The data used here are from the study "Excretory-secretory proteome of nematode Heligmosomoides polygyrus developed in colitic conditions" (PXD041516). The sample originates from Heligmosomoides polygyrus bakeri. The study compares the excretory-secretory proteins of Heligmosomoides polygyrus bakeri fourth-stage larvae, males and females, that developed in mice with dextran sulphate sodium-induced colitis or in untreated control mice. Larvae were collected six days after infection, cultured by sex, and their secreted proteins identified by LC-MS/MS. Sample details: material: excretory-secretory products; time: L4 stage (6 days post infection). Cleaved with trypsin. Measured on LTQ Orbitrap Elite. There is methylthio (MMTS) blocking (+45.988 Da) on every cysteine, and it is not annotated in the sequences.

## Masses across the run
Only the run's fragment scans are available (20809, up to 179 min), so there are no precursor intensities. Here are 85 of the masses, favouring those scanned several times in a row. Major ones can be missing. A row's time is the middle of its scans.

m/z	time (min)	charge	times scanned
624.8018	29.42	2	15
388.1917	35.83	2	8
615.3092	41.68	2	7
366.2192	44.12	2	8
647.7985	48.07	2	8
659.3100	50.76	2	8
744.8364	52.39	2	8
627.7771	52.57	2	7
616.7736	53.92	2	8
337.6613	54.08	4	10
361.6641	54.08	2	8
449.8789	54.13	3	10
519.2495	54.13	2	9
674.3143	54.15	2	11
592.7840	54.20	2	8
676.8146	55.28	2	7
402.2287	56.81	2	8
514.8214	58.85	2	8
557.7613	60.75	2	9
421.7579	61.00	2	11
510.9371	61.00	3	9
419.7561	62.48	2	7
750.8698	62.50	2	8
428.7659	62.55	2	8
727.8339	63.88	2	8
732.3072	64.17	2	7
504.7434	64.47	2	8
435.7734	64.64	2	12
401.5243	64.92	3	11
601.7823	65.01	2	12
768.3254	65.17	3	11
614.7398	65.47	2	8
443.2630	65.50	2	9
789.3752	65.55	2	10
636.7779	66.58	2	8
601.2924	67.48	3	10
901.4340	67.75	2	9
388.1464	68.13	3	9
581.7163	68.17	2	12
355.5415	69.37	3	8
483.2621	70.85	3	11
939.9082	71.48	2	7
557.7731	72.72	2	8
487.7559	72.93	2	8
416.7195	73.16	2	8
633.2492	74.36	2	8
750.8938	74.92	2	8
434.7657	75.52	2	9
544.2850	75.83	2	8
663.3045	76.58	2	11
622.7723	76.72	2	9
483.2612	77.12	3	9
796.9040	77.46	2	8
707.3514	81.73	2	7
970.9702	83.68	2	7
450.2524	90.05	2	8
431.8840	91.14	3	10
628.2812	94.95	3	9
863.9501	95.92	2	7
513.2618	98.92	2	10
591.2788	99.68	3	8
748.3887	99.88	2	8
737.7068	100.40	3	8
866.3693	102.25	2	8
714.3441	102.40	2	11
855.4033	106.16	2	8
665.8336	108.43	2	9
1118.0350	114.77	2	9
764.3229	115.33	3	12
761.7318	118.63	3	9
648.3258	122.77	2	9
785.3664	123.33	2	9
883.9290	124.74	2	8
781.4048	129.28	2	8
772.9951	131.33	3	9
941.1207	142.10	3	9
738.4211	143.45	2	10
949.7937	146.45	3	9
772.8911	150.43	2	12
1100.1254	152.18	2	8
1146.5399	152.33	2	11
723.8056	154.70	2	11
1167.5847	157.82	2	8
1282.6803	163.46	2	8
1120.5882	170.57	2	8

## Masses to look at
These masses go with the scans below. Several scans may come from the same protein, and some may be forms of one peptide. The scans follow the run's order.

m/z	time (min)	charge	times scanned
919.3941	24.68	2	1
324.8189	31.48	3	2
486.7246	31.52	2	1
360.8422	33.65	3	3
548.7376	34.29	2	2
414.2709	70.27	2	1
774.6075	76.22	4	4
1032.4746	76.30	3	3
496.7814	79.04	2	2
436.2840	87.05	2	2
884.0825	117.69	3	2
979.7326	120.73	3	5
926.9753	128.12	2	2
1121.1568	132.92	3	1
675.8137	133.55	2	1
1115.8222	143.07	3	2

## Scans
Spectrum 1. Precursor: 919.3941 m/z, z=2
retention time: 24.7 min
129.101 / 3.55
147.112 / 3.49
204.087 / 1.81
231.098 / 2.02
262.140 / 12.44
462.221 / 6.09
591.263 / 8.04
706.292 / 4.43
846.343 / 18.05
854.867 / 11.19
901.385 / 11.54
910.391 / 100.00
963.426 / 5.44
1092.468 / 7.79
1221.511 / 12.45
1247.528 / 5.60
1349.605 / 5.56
Best candidate: ETEEKEEKEDEAEDK
Match probability: 0.99
Protein: Calreticulin (crt, Q0VJ74)
Explained peaks:
ion	m/z
y1+ +K	147.112
y2+ +D	262.140
y4+ +AE	462.221
y5+ +E	591.263
y6+ +D	706.292
y8+ +KE	963.426
y9+ +E	1092.468
y10+ +E	1221.511
y11+ +K	1349.605
y14++ +TEE	854.867
b2+ +ET	231.098
b10+	1247.528
b14++	846.343
y1-H2O+	129.101
parent-H2O++	910.391

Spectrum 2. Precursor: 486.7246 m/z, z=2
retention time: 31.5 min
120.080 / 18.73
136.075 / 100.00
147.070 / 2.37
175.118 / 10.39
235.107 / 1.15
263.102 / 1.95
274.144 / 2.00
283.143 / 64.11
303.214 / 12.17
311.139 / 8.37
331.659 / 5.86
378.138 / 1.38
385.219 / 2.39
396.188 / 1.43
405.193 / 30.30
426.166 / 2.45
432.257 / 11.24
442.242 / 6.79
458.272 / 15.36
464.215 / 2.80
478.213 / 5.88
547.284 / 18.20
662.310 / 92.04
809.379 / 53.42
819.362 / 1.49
Best candidate: YFDDEKR
Match probability: 0.99
Protein: Calreticulin (crt, Q0VJ74)
Explained peaks:
ion	m/z
y1+ +R	175.118
y2+ +K	303.214
y3+ +E	432.257
y4+ +D	547.284
y4++	274.144
y5+ +D	662.310
y5++	331.659
y6+ +F	809.379
y6++	405.193
b2+ +YF	311.139
b3+ +D	426.166
y6-H2O++	396.188
a2+	283.143
parent-NH3++	478.213
int. FD-CO	235.107
int. FD	263.102
imm F	120.080
imm Y	136.075

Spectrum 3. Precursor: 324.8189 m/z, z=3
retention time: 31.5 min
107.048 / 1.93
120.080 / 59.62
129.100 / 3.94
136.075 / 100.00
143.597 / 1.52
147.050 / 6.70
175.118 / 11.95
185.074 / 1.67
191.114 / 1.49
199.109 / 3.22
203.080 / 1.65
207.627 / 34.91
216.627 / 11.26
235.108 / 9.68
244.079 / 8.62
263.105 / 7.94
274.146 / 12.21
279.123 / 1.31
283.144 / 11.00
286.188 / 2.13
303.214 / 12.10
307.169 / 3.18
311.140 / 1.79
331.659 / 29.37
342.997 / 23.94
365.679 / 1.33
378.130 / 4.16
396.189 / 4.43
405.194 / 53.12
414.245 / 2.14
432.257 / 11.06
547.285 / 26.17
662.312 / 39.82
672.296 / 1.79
The same neutral mass as scan 2, at another charge and at about the same time. Shared peaks include that scan's y1+, y2+, y3+, y4+, y4++, y5+, y5++ and y6++.
Best candidate: YFDDEKR
Match probability: 0.99
Protein: Calreticulin (crt, Q0VJ74)
Explained peaks:
ion	m/z
y1+ +R	175.118
y2+ +K	303.214
y3+ +E	432.257
y4+ +D	547.285
y4++	274.146
y5+ +D	662.312
y5++	331.659
y6++ +F	405.194
b2+ +YF	311.140
y2-NH3+	286.188
y2-NH3++	143.597
y3-H2O+	414.245
y3-H2O++	207.627
y6-H2O++	396.189
a2+	283.144
int. FD-CO	235.108
int. FD	263.105
int. FDD	378.130
imm F	120.080
imm Y	136.075

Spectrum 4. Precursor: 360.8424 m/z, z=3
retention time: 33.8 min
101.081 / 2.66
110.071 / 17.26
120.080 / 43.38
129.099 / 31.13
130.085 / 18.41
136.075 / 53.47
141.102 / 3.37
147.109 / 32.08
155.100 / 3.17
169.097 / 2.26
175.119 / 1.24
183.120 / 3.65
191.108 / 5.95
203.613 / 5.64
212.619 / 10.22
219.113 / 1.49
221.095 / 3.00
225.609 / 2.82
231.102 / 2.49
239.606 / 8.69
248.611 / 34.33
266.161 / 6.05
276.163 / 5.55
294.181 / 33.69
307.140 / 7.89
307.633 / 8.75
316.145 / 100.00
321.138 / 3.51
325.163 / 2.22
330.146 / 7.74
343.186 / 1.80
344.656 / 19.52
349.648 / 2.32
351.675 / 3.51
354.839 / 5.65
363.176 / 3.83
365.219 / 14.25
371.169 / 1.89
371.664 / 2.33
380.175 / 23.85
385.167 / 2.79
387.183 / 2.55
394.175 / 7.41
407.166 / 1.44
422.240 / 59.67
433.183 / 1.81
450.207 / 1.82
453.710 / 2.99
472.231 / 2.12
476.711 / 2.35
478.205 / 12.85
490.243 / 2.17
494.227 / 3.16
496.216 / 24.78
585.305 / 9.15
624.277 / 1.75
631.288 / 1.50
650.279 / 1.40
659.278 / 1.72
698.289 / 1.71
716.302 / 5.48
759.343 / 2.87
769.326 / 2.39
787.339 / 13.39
Best candidate: HKDDYGAFK
Match probability: 0.99
Protein: Calreticulin (crt, Q0VJ74)
Explained peaks:
ion	m/z
y2+ +FK	294.181
y3+ +A	365.219
y4+ +G	422.240
y5+ +Y	585.305
y8++ +KDD	472.231
b2+ +HK	266.161
b4+ +DD	496.216
b4++	248.611
b5+ +Y	659.278
b5++	330.146
b6+ +G	716.302
b7+ +A	787.339
b7++	394.175
y1-NH3+	130.085
b3-H2O+	363.176
b4-H2O+	478.205
b4-H2O++	239.606
b5-H2O++	321.138
b6-H2O+	698.289
b6-H2O++	349.648
b7-H2O+	769.326
b7-H2O++	385.167
a5+	631.288
a7+	759.343
parent-H2O+++	354.839
int. AF	219.113
int. YG	221.095
imm H	110.071
imm F	120.080
imm Y	136.075

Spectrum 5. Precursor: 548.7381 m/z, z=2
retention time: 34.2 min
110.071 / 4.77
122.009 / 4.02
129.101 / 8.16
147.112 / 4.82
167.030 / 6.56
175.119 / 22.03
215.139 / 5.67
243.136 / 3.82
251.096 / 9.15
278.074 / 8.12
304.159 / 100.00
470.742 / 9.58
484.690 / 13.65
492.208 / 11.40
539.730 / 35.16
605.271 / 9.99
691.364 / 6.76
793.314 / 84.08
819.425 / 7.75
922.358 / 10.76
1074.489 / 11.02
Best candidate: KPEDWDER with a sodium ion in place of a proton (+21.982 Da) (unlocalised)
Match probability: 0.90
Protein: Calreticulin (crt, Q0VJ74)
Explained peaks:
ion	m/z
y1+ +R	175.119
y2+ +E	304.159
y4+ +WD	605.271
y7++ +PE(na)D	484.690
b4+	492.208
b6+ +WD	793.314
b7+ +E	922.358
parent-H2O++	539.730

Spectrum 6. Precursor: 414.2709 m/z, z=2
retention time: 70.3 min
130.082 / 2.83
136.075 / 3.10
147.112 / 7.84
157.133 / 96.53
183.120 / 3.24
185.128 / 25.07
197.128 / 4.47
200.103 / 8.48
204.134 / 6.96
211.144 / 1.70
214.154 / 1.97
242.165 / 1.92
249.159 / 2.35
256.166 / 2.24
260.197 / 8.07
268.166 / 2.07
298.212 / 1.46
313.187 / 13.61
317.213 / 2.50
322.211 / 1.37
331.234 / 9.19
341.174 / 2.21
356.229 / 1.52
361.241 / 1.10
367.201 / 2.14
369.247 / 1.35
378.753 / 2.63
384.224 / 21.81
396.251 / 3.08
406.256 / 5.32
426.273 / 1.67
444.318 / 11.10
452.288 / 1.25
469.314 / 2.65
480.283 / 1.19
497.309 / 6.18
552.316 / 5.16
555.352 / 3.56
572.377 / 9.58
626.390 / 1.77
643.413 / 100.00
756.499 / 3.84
Best candidate: AIAQLAIK
Match probability: 0.99
Protein: Malate dehydrogenase (HPBE_LOCUS15304, A0A3P8B629)
Explained peaks:
ion	m/z
y1+ +K	147.112
y2+ +I	260.197
y3+ +A	331.234
y4+ +L	444.318
y5+ +Q	572.377
y6+ +A	643.413
y6++	322.211
y7+ +I	756.499
y7++	378.753
b2+ +AI	185.128
b3+ +A	256.166
b4+ +Q	384.224
b5+ +L	497.309
y5-NH3+	555.352
y6-NH3+	626.390
b4-NH3+	367.201
b5-NH3+	480.283
a2+	157.133
a4+	356.229
a5+	469.314
int. AQ	200.103
int. LAI	298.212
int. IAQ	313.187
int. IAQL	426.273

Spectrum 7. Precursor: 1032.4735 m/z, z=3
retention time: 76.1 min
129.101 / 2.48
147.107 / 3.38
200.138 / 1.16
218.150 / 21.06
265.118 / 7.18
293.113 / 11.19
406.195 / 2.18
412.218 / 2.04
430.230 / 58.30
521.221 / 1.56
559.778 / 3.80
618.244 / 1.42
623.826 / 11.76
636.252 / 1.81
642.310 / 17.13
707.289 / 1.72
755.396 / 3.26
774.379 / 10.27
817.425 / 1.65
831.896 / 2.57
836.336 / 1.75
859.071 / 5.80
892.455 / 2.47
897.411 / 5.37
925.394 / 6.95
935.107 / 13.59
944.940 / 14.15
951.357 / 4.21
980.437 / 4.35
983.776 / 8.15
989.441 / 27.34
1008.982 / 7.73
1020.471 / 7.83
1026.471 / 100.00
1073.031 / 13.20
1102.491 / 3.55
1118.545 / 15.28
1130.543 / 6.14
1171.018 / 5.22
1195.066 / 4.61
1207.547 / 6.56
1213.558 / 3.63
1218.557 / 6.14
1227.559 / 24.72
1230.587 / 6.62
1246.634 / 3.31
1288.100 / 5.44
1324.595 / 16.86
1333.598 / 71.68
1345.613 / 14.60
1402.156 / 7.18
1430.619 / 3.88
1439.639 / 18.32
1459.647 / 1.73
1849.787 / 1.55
Best candidate: EYIDDAEDKKPEDWDKPEHIPDPDAK
Match probability: 0.99
Protein: Calreticulin (crt, Q0VJ74)
Explained peaks:
ion	m/z
y2+ +AK	218.150
y4+ +PD	430.230
y6+ +PD	642.310
y7+ +I	755.396
y8+ +H	892.455
y10+ +PE	1118.545
y10++	559.778
y11+ +K	1246.634
y11++	623.826
y13++ +WD	774.379
y14++ +D	831.896
y16++ +PE	944.940
y17++ +K	1008.982
y18++ +K	1073.031
y19++ +D	1130.543
y20++ +E	1195.066
y21++ +A	1230.587
y22++ +D	1288.100
y23++ +D	1345.613
y23+++	897.411
y24++ +I	1402.156
y24+++	935.107
b2+ +EY	293.113
b3+ +I	406.195
b4+ +D	521.221
b5+ +D	636.252
b6+ +A	707.289
b7+ +E	836.336
b8+ +D	951.357
b10+ +KK	1207.547
b15+	1849.787
b15++	925.394
b16++ +K	989.441
b18++ +PE	1102.491
b19++ +H	1171.018
b20++ +I	1227.559
b22++ +PD	1333.598
b24++ +PD	1439.639
y1-H2O+	129.101
y2-H2O+	200.138
y4-H2O+	412.218
b5-H2O+	618.244
b16-H2O++	980.437
b20-H2O++	1218.557
b22-H2O++	1324.595
a2+	265.118
parent-H2O+++	1026.471

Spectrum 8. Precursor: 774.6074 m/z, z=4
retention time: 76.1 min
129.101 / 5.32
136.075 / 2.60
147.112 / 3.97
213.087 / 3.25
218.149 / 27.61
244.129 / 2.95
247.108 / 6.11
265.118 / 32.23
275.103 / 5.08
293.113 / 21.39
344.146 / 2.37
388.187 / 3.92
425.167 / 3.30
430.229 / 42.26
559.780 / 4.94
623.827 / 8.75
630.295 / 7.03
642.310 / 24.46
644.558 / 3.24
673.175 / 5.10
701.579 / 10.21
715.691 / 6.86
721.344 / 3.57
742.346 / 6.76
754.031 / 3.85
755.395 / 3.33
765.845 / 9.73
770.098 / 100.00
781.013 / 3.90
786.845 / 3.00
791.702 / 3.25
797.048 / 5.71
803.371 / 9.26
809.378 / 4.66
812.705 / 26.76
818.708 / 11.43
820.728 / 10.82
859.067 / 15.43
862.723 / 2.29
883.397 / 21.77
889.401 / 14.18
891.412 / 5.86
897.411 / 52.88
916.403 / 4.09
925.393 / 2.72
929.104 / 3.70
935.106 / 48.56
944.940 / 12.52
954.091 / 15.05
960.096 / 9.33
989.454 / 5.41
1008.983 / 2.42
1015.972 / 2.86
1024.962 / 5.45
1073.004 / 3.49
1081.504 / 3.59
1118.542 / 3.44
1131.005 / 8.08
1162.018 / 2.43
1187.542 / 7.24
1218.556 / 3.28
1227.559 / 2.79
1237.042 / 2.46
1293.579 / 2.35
The same neutral mass as scan 7, in a different charge state and at about the same time. Shared peaks include that scan's y7+, y10+, y10++, y11++, y16++, y17++, y23+++ and y24+++.
Best candidate: EYIDDAEDKKPEDWDKPEHIPDPDAK
Match probability: 0.99
Protein: Calreticulin (crt, Q0VJ74)
Explained peaks:
ion	m/z
y1+ +K	147.112
y2+ +A	218.149
y4+ +PD	430.229
y6+ +PD	642.310
y7+ +I	755.395
y10+ +PEH	1118.542
y10++	559.780
y11++ +K	623.827
y16++	944.940
y16+++	630.295
y17++ +K	1008.983
y18+++ +K	715.691
y19+++ +D	754.031
y20+++ +E	797.048
y21+++ +A	820.728
y22+++ +D	859.067
y23+++ +D	897.411
y24+++ +I	935.106
y24++++	701.579
y25++++ +Y	742.346
b2+ +EY	293.113
b15++	925.393
b19+++	781.013
b20++ +I	1227.559
b20+++	818.708
b22+++ +PD	889.401
b24+++ +PD	960.096
y1-H2O+	129.101
b2-H2O+	275.103
b3-H2O+	388.187
b19-H2O++	1162.018
b20-H2O++	1218.556
a2+	265.118
parent-H2O++++	770.098
int. PD	213.087
int. DK	244.129
int. IDD	344.146
int. PDPD	425.167
imm Y	136.075

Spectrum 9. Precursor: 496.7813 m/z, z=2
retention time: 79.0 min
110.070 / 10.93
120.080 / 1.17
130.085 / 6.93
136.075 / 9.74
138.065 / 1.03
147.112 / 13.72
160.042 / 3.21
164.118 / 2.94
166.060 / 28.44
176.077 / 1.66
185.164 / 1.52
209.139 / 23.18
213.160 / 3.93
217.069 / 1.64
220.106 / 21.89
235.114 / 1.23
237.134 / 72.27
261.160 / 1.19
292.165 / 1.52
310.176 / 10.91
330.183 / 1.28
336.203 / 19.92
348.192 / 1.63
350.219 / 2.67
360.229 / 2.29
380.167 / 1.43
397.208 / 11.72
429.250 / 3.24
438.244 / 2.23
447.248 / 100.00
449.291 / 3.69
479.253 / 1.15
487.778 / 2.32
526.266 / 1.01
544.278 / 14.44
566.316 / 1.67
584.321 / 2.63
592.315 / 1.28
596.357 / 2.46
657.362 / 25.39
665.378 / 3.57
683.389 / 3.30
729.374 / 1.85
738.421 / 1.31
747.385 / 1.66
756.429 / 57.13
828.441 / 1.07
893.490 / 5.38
Best candidate: VHVIFSYK
Match probability: 0.99
Protein: Calreticulin (crt, Q0VJ74)
Explained peaks:
ion	m/z
y1+ +K	147.112
y2+ +Y	310.176
y3+ +S	397.208
y4+ +F	544.278
y5+ +I	657.362
y6+ +V	756.429
y7+ +H	893.490
y7++	447.248
b2+ +VH	237.134
b3+ +V	336.203
b4+ +I	449.291
b5+ +F	596.357
b6+ +S	683.389
y1-NH3+	130.085
y2-H2O+	292.165
y4-H2O+	526.266
y6-H2O+	738.421
y7-H2O++	438.244
b6-H2O+	665.378
b7-H2O+	828.441
a2+	209.139
parent-H2O++	487.778
int. VI-CO	185.164
int. VI	213.160
int. IF	261.160
int. IFS-H2O	330.183
int. IFS	348.192
int. HVI	350.219
int. VIF	360.229
imm H	110.070
imm F	120.080
imm Y	136.075

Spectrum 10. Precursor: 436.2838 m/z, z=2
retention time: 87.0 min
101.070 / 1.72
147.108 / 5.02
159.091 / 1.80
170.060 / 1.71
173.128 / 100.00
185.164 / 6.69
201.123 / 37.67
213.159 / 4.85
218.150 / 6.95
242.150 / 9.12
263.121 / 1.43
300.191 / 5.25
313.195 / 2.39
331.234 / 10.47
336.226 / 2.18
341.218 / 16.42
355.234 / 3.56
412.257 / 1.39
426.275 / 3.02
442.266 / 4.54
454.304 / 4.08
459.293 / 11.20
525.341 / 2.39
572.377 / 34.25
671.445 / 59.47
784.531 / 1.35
Best candidate: SLVLQIAK
Match probability: 0.99
Protein: Malate dehydrogenase (HPBE_LOCUS15304, A0A3P8B629)
Explained peaks:
ion	m/z
y2+ +AK	218.150
y3+ +I	331.234
y4+ +Q	459.293
y5+ +L	572.377
y6+ +V	671.445
y6++	336.226
y7+ +L	784.531
b2+ +SL	201.123
b3+ +V	300.191
y4-NH3+	442.266
a2+	173.128
int. LV-CO	185.164
int. LV	213.159
int. LQ	242.150
int. VLQ	341.218
int. LQI	355.234
int. LVLQ	454.304
imm Q	101.070

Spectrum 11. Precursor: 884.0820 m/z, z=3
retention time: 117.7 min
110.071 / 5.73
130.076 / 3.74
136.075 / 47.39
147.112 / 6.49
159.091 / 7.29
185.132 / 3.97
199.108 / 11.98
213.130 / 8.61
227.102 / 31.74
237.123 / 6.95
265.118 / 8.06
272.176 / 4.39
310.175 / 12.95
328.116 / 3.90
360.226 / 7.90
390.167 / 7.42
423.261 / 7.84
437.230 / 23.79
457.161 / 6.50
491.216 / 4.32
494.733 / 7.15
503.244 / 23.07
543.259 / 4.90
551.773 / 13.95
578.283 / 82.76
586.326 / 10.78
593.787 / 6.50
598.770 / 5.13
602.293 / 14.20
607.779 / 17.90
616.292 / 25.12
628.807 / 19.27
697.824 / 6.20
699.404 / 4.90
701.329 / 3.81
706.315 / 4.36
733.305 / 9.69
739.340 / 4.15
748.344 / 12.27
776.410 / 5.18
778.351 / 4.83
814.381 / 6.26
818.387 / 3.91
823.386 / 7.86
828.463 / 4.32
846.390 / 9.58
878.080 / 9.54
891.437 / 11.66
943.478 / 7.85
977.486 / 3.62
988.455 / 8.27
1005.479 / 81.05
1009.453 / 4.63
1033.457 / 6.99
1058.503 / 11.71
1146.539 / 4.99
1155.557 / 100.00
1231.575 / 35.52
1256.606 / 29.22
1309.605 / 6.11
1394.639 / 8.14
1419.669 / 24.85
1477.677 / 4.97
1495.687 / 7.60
Best candidate: WIHPEIDNPEYTPDDELYLYK
Match probability: 0.99
Protein: Calreticulin (crt, Q0VJ74)
Explained peaks:
ion	m/z
y1+ +K	147.112
y2+ +Y	310.175
y3+ +L	423.261
y4+ +Y	586.326
y5+ +L	699.404
y7+ +DE	943.478
y8+ +D	1058.503
y9+ +P	1155.557
y9++	578.283
y10+ +T	1256.606
y10++	628.807
y11+ +Y	1419.669
y13++ +PE	823.386
b3+ +WIH	437.230
b6+ +PEI	776.410
b7+ +D	891.437
b8+ +N	1005.479
b8++	503.244
b9++ +P	551.773
b10+ +E	1231.575
b10++	616.292
b11+ +Y	1394.639
b11++	697.824
b12+ +T	1495.687
b12++	748.344
y11-H2O++	701.329
y13-H2O++	814.381
b8-NH3+	988.455
b8-NH3++	494.733
b9-NH3++	543.259
b10-NH3++	607.779
b12-H2O+	1477.677
b12-H2O++	739.340
a2+	272.176
a8+	977.486
parent-H2O+++	878.080
int. TP	199.108
int. PE	227.102
int. YT-CO	237.123
int. YT	265.118
int. PDD	328.116
int. PEY	390.167
int. PEYT	491.216
int. PDDELY	733.305
imm H	110.071
imm Y	136.075
imm W	159.091

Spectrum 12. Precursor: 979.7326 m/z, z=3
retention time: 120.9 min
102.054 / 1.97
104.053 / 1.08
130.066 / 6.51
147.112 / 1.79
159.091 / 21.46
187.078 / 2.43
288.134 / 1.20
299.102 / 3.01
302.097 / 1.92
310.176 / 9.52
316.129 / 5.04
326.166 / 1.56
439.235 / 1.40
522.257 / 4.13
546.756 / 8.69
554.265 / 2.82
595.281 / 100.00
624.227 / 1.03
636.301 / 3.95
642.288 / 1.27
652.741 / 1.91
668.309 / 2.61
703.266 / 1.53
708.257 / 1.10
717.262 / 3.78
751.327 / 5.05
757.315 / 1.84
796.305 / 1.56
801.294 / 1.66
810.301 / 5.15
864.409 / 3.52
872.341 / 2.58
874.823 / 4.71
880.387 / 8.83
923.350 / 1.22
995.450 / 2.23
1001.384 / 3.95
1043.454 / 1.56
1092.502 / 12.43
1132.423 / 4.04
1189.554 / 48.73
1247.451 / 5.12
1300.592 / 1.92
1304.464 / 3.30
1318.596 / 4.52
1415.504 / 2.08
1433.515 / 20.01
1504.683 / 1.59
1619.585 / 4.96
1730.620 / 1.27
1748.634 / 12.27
Best candidate: KPDDWDDEMDGEWEPPMIDNPDYK
Match probability: 0.99
Protein: Calreticulin (crt, Q0VJ74)
Explained peaks:
ion	m/z
y1+ +K	147.112
y2+ +Y	310.176
y4+ +PD	522.257
y5+ +N	636.301
y6+ +D	751.327
y7+ +I	864.409
y8+ +M	995.450
y9+ +P	1092.502
y9++	546.756
y10+ +P	1189.554
y10++	595.281
y11+ +E	1318.596
y12+ +W	1504.683
b5+	642.288
b6+ +D	757.315
b7+ +D	872.341
b8+ +E	1001.384
b9+ +M	1132.423
b10+ +D	1247.451
b10++	624.227
b11+ +G	1304.464
b11++	652.741
b12+ +E	1433.515
b12++	717.262
b13+ +W	1619.585
b13++	810.301
b14+ +E	1748.634
b14++	874.823
b15++ +P	923.350
y11-H2O+	1300.592
b12-H2O+	1415.504
b12-H2O++	708.257
b13-H2O++	801.294
b14-H2O+	1730.620
int. EW-CO	288.134
int. DGE	302.097
int. EW	316.129
int. PPMI	439.235
int. PPMID	554.265
int. PPMIDN	668.309
imm E	102.054
imm M	104.053
imm W	159.091

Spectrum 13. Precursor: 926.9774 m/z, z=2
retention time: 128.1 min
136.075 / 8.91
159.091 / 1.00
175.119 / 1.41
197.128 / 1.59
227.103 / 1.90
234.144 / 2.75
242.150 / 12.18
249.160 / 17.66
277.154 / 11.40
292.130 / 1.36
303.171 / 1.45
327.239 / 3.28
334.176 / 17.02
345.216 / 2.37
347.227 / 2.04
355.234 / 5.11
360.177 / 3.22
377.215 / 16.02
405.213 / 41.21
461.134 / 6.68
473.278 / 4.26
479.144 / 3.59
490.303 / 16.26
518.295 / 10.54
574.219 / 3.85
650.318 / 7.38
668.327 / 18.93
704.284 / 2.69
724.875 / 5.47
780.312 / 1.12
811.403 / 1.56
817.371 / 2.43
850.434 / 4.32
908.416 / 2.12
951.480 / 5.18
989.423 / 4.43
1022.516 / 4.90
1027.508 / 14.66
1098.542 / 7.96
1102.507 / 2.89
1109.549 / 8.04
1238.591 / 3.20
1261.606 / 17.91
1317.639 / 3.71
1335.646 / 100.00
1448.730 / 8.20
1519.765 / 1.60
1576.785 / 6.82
Best candidate: YIGALPESATSIMGDISK
Match probability: 0.90
Protein: Mesencephalic astrocyte-derived neurotrophic factor homolog (HPBE_LOCUS9231, A0A183FNV3)
Explained peaks:
ion	m/z
y2+ +SK	234.144
y3+ +I	347.227
y6+ +MGD	650.318
y8+ +SI	850.434
y9+ +T	951.480
y10+ +A	1022.516
y11+ +S	1109.549
y12+ +E	1238.591
y13+ +P	1335.646
y13++	668.327
y14+ +L	1448.730
y15+ +A	1519.765
y16+ +G	1576.785
b2+ +YI	277.154
b3+ +G	334.176
b4+ +A	405.213
b5+ +L	518.295
y13-H2O+	1317.639
a2+	249.160
a4+	377.215
a5+	490.303
int. PE	227.103
int. IGA	242.150
int. IGAL	355.234
imm Y	136.075

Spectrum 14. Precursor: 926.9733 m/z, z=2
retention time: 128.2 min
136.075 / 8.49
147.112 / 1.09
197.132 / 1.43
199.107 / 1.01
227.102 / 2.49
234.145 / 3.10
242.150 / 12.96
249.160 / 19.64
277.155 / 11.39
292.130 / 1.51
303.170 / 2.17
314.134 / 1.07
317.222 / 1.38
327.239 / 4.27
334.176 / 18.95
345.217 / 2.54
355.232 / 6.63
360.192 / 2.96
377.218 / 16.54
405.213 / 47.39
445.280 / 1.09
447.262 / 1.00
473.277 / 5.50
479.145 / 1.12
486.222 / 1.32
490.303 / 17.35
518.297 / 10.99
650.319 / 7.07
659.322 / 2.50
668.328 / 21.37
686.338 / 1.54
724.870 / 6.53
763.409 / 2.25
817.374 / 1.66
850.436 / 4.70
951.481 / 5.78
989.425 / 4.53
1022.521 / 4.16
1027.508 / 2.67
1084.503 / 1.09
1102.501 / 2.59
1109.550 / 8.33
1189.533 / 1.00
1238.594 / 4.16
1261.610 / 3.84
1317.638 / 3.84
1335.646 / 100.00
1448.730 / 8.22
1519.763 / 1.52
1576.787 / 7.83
Same precursor as scan 13 and at about the same time. Shared peaks include that scan's y10+, y11+, y12+, y13+, y13++, y14+, y15+ and y16+.
Best candidate: YIGALPESATSIMGDISK
Match probability: 0.99
Protein: Mesencephalic astrocyte-derived neurotrophic factor homolog (HPBE_LOCUS9231, A0A183FNV3)
Explained peaks:
ion	m/z
y1+ +K	147.112
y2+ +S	234.145
y6+	650.319
y7+ +I	763.409
y8+ +S	850.436
y9+ +T	951.481
y10+ +A	1022.521
y11+ +S	1109.550
y12+ +E	1238.594
y13+ +P	1335.646
y13++	668.328
y14+ +L	1448.730
y14++	724.870
y15+ +A	1519.763
y16+ +G	1576.787
b2+ +YI	277.155
b3+ +G	334.176
b4+ +A	405.213
b5+ +L	518.297
y13-H2O+	1317.638
y13-H2O++	659.322
a2+	249.160
a4+	377.218
a5+	490.303
int. PE-CO	199.107
int. PE	227.102
int. IGA	242.150
int. PES	314.134
int. IGAL	355.232
int. PESAT	486.222
imm Y	136.075

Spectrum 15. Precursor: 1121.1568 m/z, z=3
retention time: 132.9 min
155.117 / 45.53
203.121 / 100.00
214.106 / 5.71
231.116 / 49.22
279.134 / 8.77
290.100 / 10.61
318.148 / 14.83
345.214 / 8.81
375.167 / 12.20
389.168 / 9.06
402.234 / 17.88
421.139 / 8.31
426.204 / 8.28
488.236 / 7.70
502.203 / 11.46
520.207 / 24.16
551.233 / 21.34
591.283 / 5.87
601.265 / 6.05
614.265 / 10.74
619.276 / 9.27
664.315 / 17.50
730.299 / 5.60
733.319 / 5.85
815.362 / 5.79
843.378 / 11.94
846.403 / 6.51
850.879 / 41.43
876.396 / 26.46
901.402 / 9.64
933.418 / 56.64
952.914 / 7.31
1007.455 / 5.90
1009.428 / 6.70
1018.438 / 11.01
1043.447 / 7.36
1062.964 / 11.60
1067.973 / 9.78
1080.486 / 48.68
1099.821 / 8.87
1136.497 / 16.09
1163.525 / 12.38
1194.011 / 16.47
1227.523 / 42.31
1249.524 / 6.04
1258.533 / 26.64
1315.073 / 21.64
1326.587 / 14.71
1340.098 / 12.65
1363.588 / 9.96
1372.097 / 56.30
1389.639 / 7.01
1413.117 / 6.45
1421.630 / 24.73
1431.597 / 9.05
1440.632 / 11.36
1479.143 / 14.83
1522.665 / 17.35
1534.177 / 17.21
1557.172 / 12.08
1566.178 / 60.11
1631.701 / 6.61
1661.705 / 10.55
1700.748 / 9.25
Best candidate: VMSSDVNLEDFHGETPYNVM(ox)FGPDICGPTK
Match probability: 0.99
Protein: Calreticulin (crt, Q0VJ74)
Explained peaks:
ion	m/z
y3+ +PTK	345.214
y4+ +G	402.234
y5+ +C	551.233
y6+ +I	664.315
y8+ +PD	876.396
y9+ +G	933.418
y10+ +F	1080.486
y11+ +M(ox)	1227.523
y11++	614.265
y12+ +V	1326.587
y13+ +N	1440.632
y15+ +PY	1700.748
y15++	850.879
y16++ +T	901.402
y19++ +HGE	1062.964
y20++ +F	1136.497
y21++ +D	1194.011
y22++ +E	1258.533
y23++ +L	1315.073
y24++ +N	1372.097
y25++ +V	1421.630
y26++ +D	1479.143
y27++ +S	1522.665
y28++ +S	1566.178
y29++ +M	1631.701
b2+ +VM	231.116
b3+ +S	318.148
b5+ +SD	520.207
b6+ +V	619.276
b7+ +N	733.319
b8+ +L	846.403
b15+	1661.705
b18++ +PYN	1018.438
b19++ +V	1067.973
y11-CH4SO+	1163.525
y22-H2O++	1249.524
y24-CH4SO++	1340.098
y24-NH3++	1363.588
y25-CH4SO++	1389.639
y25-NH3++	1413.117
y28-CH4SO++	1534.177
y28-H2O++	1557.172
b6-H2O+	601.265
b18-H2O++	1009.428
a2+	203.121
a6+	591.283
parent-CH4SO+++	1099.821
int. SSD	290.100
int. PYN	375.167
int. SSDV	389.168
int. MSSD	421.139

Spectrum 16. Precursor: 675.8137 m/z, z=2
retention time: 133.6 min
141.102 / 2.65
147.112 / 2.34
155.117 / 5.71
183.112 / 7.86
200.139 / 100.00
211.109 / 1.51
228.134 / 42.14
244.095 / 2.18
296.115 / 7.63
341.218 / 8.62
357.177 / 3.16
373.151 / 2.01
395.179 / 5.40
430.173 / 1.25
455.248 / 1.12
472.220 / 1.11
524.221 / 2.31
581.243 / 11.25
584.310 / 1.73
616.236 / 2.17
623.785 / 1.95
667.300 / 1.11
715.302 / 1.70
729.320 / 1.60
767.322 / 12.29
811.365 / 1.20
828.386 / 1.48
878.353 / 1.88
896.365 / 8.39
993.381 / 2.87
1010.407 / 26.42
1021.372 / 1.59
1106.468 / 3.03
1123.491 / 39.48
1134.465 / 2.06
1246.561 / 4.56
Best candidate: NILNEWGEVCK
Match probability: 0.99
Protein: Mesencephalic astrocyte-derived neurotrophic factor homolog (HPBE_LOCUS9231, A0A183FNV3)
Explained peaks:
ion	m/z
y1+ +K	147.112
y3+ +VC	395.179
y4+ +E	524.221
y5+ +G	581.243
y6+ +W	767.322
y7+ +E	896.365
y8+ +N	1010.407
y9+ +L	1123.491
b2+ +NI	228.134
b3+ +L	341.218
b5+ +NE	584.310
y7-H2O+	878.353
y8-NH3+	993.381
y9-NH3+	1106.468
b2-NH3+	211.109
a2+	200.139
parent-NH3++	667.300
int. LNE	357.177
int. EWG	373.151
int. NEW	430.173
int. WGEV	472.220

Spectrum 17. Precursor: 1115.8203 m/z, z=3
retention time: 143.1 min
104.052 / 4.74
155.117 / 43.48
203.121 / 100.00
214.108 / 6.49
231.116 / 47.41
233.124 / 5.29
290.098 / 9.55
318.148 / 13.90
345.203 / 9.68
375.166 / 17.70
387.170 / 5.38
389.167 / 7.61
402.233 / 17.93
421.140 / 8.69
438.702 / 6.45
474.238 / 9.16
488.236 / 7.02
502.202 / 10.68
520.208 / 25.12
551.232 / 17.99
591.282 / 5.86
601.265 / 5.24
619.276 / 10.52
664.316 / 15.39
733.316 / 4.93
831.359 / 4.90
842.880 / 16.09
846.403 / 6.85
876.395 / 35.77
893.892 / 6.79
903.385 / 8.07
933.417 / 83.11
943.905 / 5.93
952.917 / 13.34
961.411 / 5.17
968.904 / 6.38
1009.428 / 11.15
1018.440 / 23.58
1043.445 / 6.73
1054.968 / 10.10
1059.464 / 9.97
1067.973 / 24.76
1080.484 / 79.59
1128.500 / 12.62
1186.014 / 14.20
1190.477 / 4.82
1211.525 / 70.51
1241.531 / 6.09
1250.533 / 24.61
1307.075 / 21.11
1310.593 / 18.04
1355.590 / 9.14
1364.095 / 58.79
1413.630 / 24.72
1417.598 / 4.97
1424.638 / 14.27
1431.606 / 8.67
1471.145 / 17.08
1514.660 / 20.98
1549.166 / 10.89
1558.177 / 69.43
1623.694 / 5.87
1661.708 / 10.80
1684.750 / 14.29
Against scan 15, this peptide measures about 16.01 Da lighter. Shared peaks include that scan's b18++, b19++, y4+, y5+, y6+, y8+, y9+ and y10+. Moved by the same mass, divided by the ion's charge: scan 15's y11+ to 1211.525, y12+ to 1310.593, y13+ to 1424.638, y15+ to 1684.750, y15++ to 842.880.
Best candidate: VMSSDVNLEDFHGETPYNVMFGPDICGPTK
Match probability: 0.99
Protein: Calreticulin (crt, Q0VJ74)
Explained peaks:
ion	m/z
y4+	402.233
y5+ +C	551.232
y6+ +I	664.316
y8+ +PD	876.395
y8++	438.702
y9+ +G	933.417
y10+ +F	1080.484
y11+ +M	1211.525
y12+ +V	1310.593
y13+ +N	1424.638
y15+ +PY	1684.750
y15++	842.880
y19++	1054.968
y20++ +F	1128.500
y21++ +D	1186.014
y22++ +E	1250.533
y23++ +L	1307.075
y24++ +N	1364.095
y25++ +V	1413.630
y26++ +D	1471.145
y27++ +S	1514.660
y28++ +S	1558.177
y29++ +M	1623.694
b2+ +VM	231.116
b3+ +S	318.148
b5+ +SD	520.208
b6+ +V	619.276
b7+ +N	733.316
b8+ +L	846.403
b15+	1661.708
b15++	831.359
b17++ +PY	961.411
b18++ +N	1018.440
b19++ +V	1067.973
y22-H2O++	1241.531
y24-NH3++	1355.590
y28-H2O++	1549.166
b4-H2O+	387.170
b6-H2O+	601.265
b18-H2O++	1009.428
b19-NH3++	1059.464
a2+	203.121
a6+	591.282
int. SSD	290.098
int. PYN	375.166
int. SSDV	389.167
int. MSSD	421.140
int. PYNV	474.238
imm M	104.052

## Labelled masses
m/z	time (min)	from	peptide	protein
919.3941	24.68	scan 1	ETEEKEEKEDEAEDK	crt
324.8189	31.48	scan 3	YFDDEKR	crt
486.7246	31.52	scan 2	YFDDEKR	crt
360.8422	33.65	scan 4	HKDDYGAFK	crt
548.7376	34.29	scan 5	KPEDWDER with a sodium ion in place of a proton (+21.982 Da); the site is not settled	crt
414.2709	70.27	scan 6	AIAQLAIK	Malate dehydrogenase (A0A3P8B629)
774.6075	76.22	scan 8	EYIDDAEDKKPEDWDKPEHIPDPDAK	crt
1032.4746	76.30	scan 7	EYIDDAEDKKPEDWDKPEHIPDPDAK	crt
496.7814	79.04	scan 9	VHVIFSYK	crt
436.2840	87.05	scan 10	SLVLQIAK	Malate dehydrogenase (A0A3P8B629)
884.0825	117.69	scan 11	WIHPEIDNPEYTPDDELYLYK	crt
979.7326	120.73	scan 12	KPDDWDDEMDGEWEPPMIDNPDYK	crt
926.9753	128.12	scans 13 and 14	YIGALPESATSIMGDISK	Mesencephalic astrocyte-derived neurotrophic factor homolog (A0A183FNV3)
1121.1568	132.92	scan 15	VMSSDVNLEDFHGETPYNVM(ox)FGPDICGPTK	crt
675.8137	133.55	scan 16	NILNEWGEVCK	Mesencephalic astrocyte-derived neurotrophic factor homolog (A0A183FNV3)
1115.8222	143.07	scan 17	VMSSDVNLEDFHGETPYNVMFGPDICGPTK	crt

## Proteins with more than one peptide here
- Scans 1, 2, 3, 4, 5, 7, 8, 9, 11, 12, 15 and 17: 9 peptides of Calreticulin (crt, Q0VJ74). These scans cover residues 38-46, 52-58, 109-138, 140-147, 211-268, 285-305 and 381-395 of its 403 residues.
- Scans 6 and 10: 2 peptides of Malate dehydrogenase (HPBE_LOCUS15304, A0A3P8B629). These scans cover residues 18-25 and 163-170 of its 233 residues.
- Scans 13, 14 and 16: 2 peptides of Mesencephalic astrocyte-derived neurotrophic factor homolog (HPBE_LOCUS9231, A0A183FNV3). These scans cover residues 69-86 and 134-144 of its 168 residues.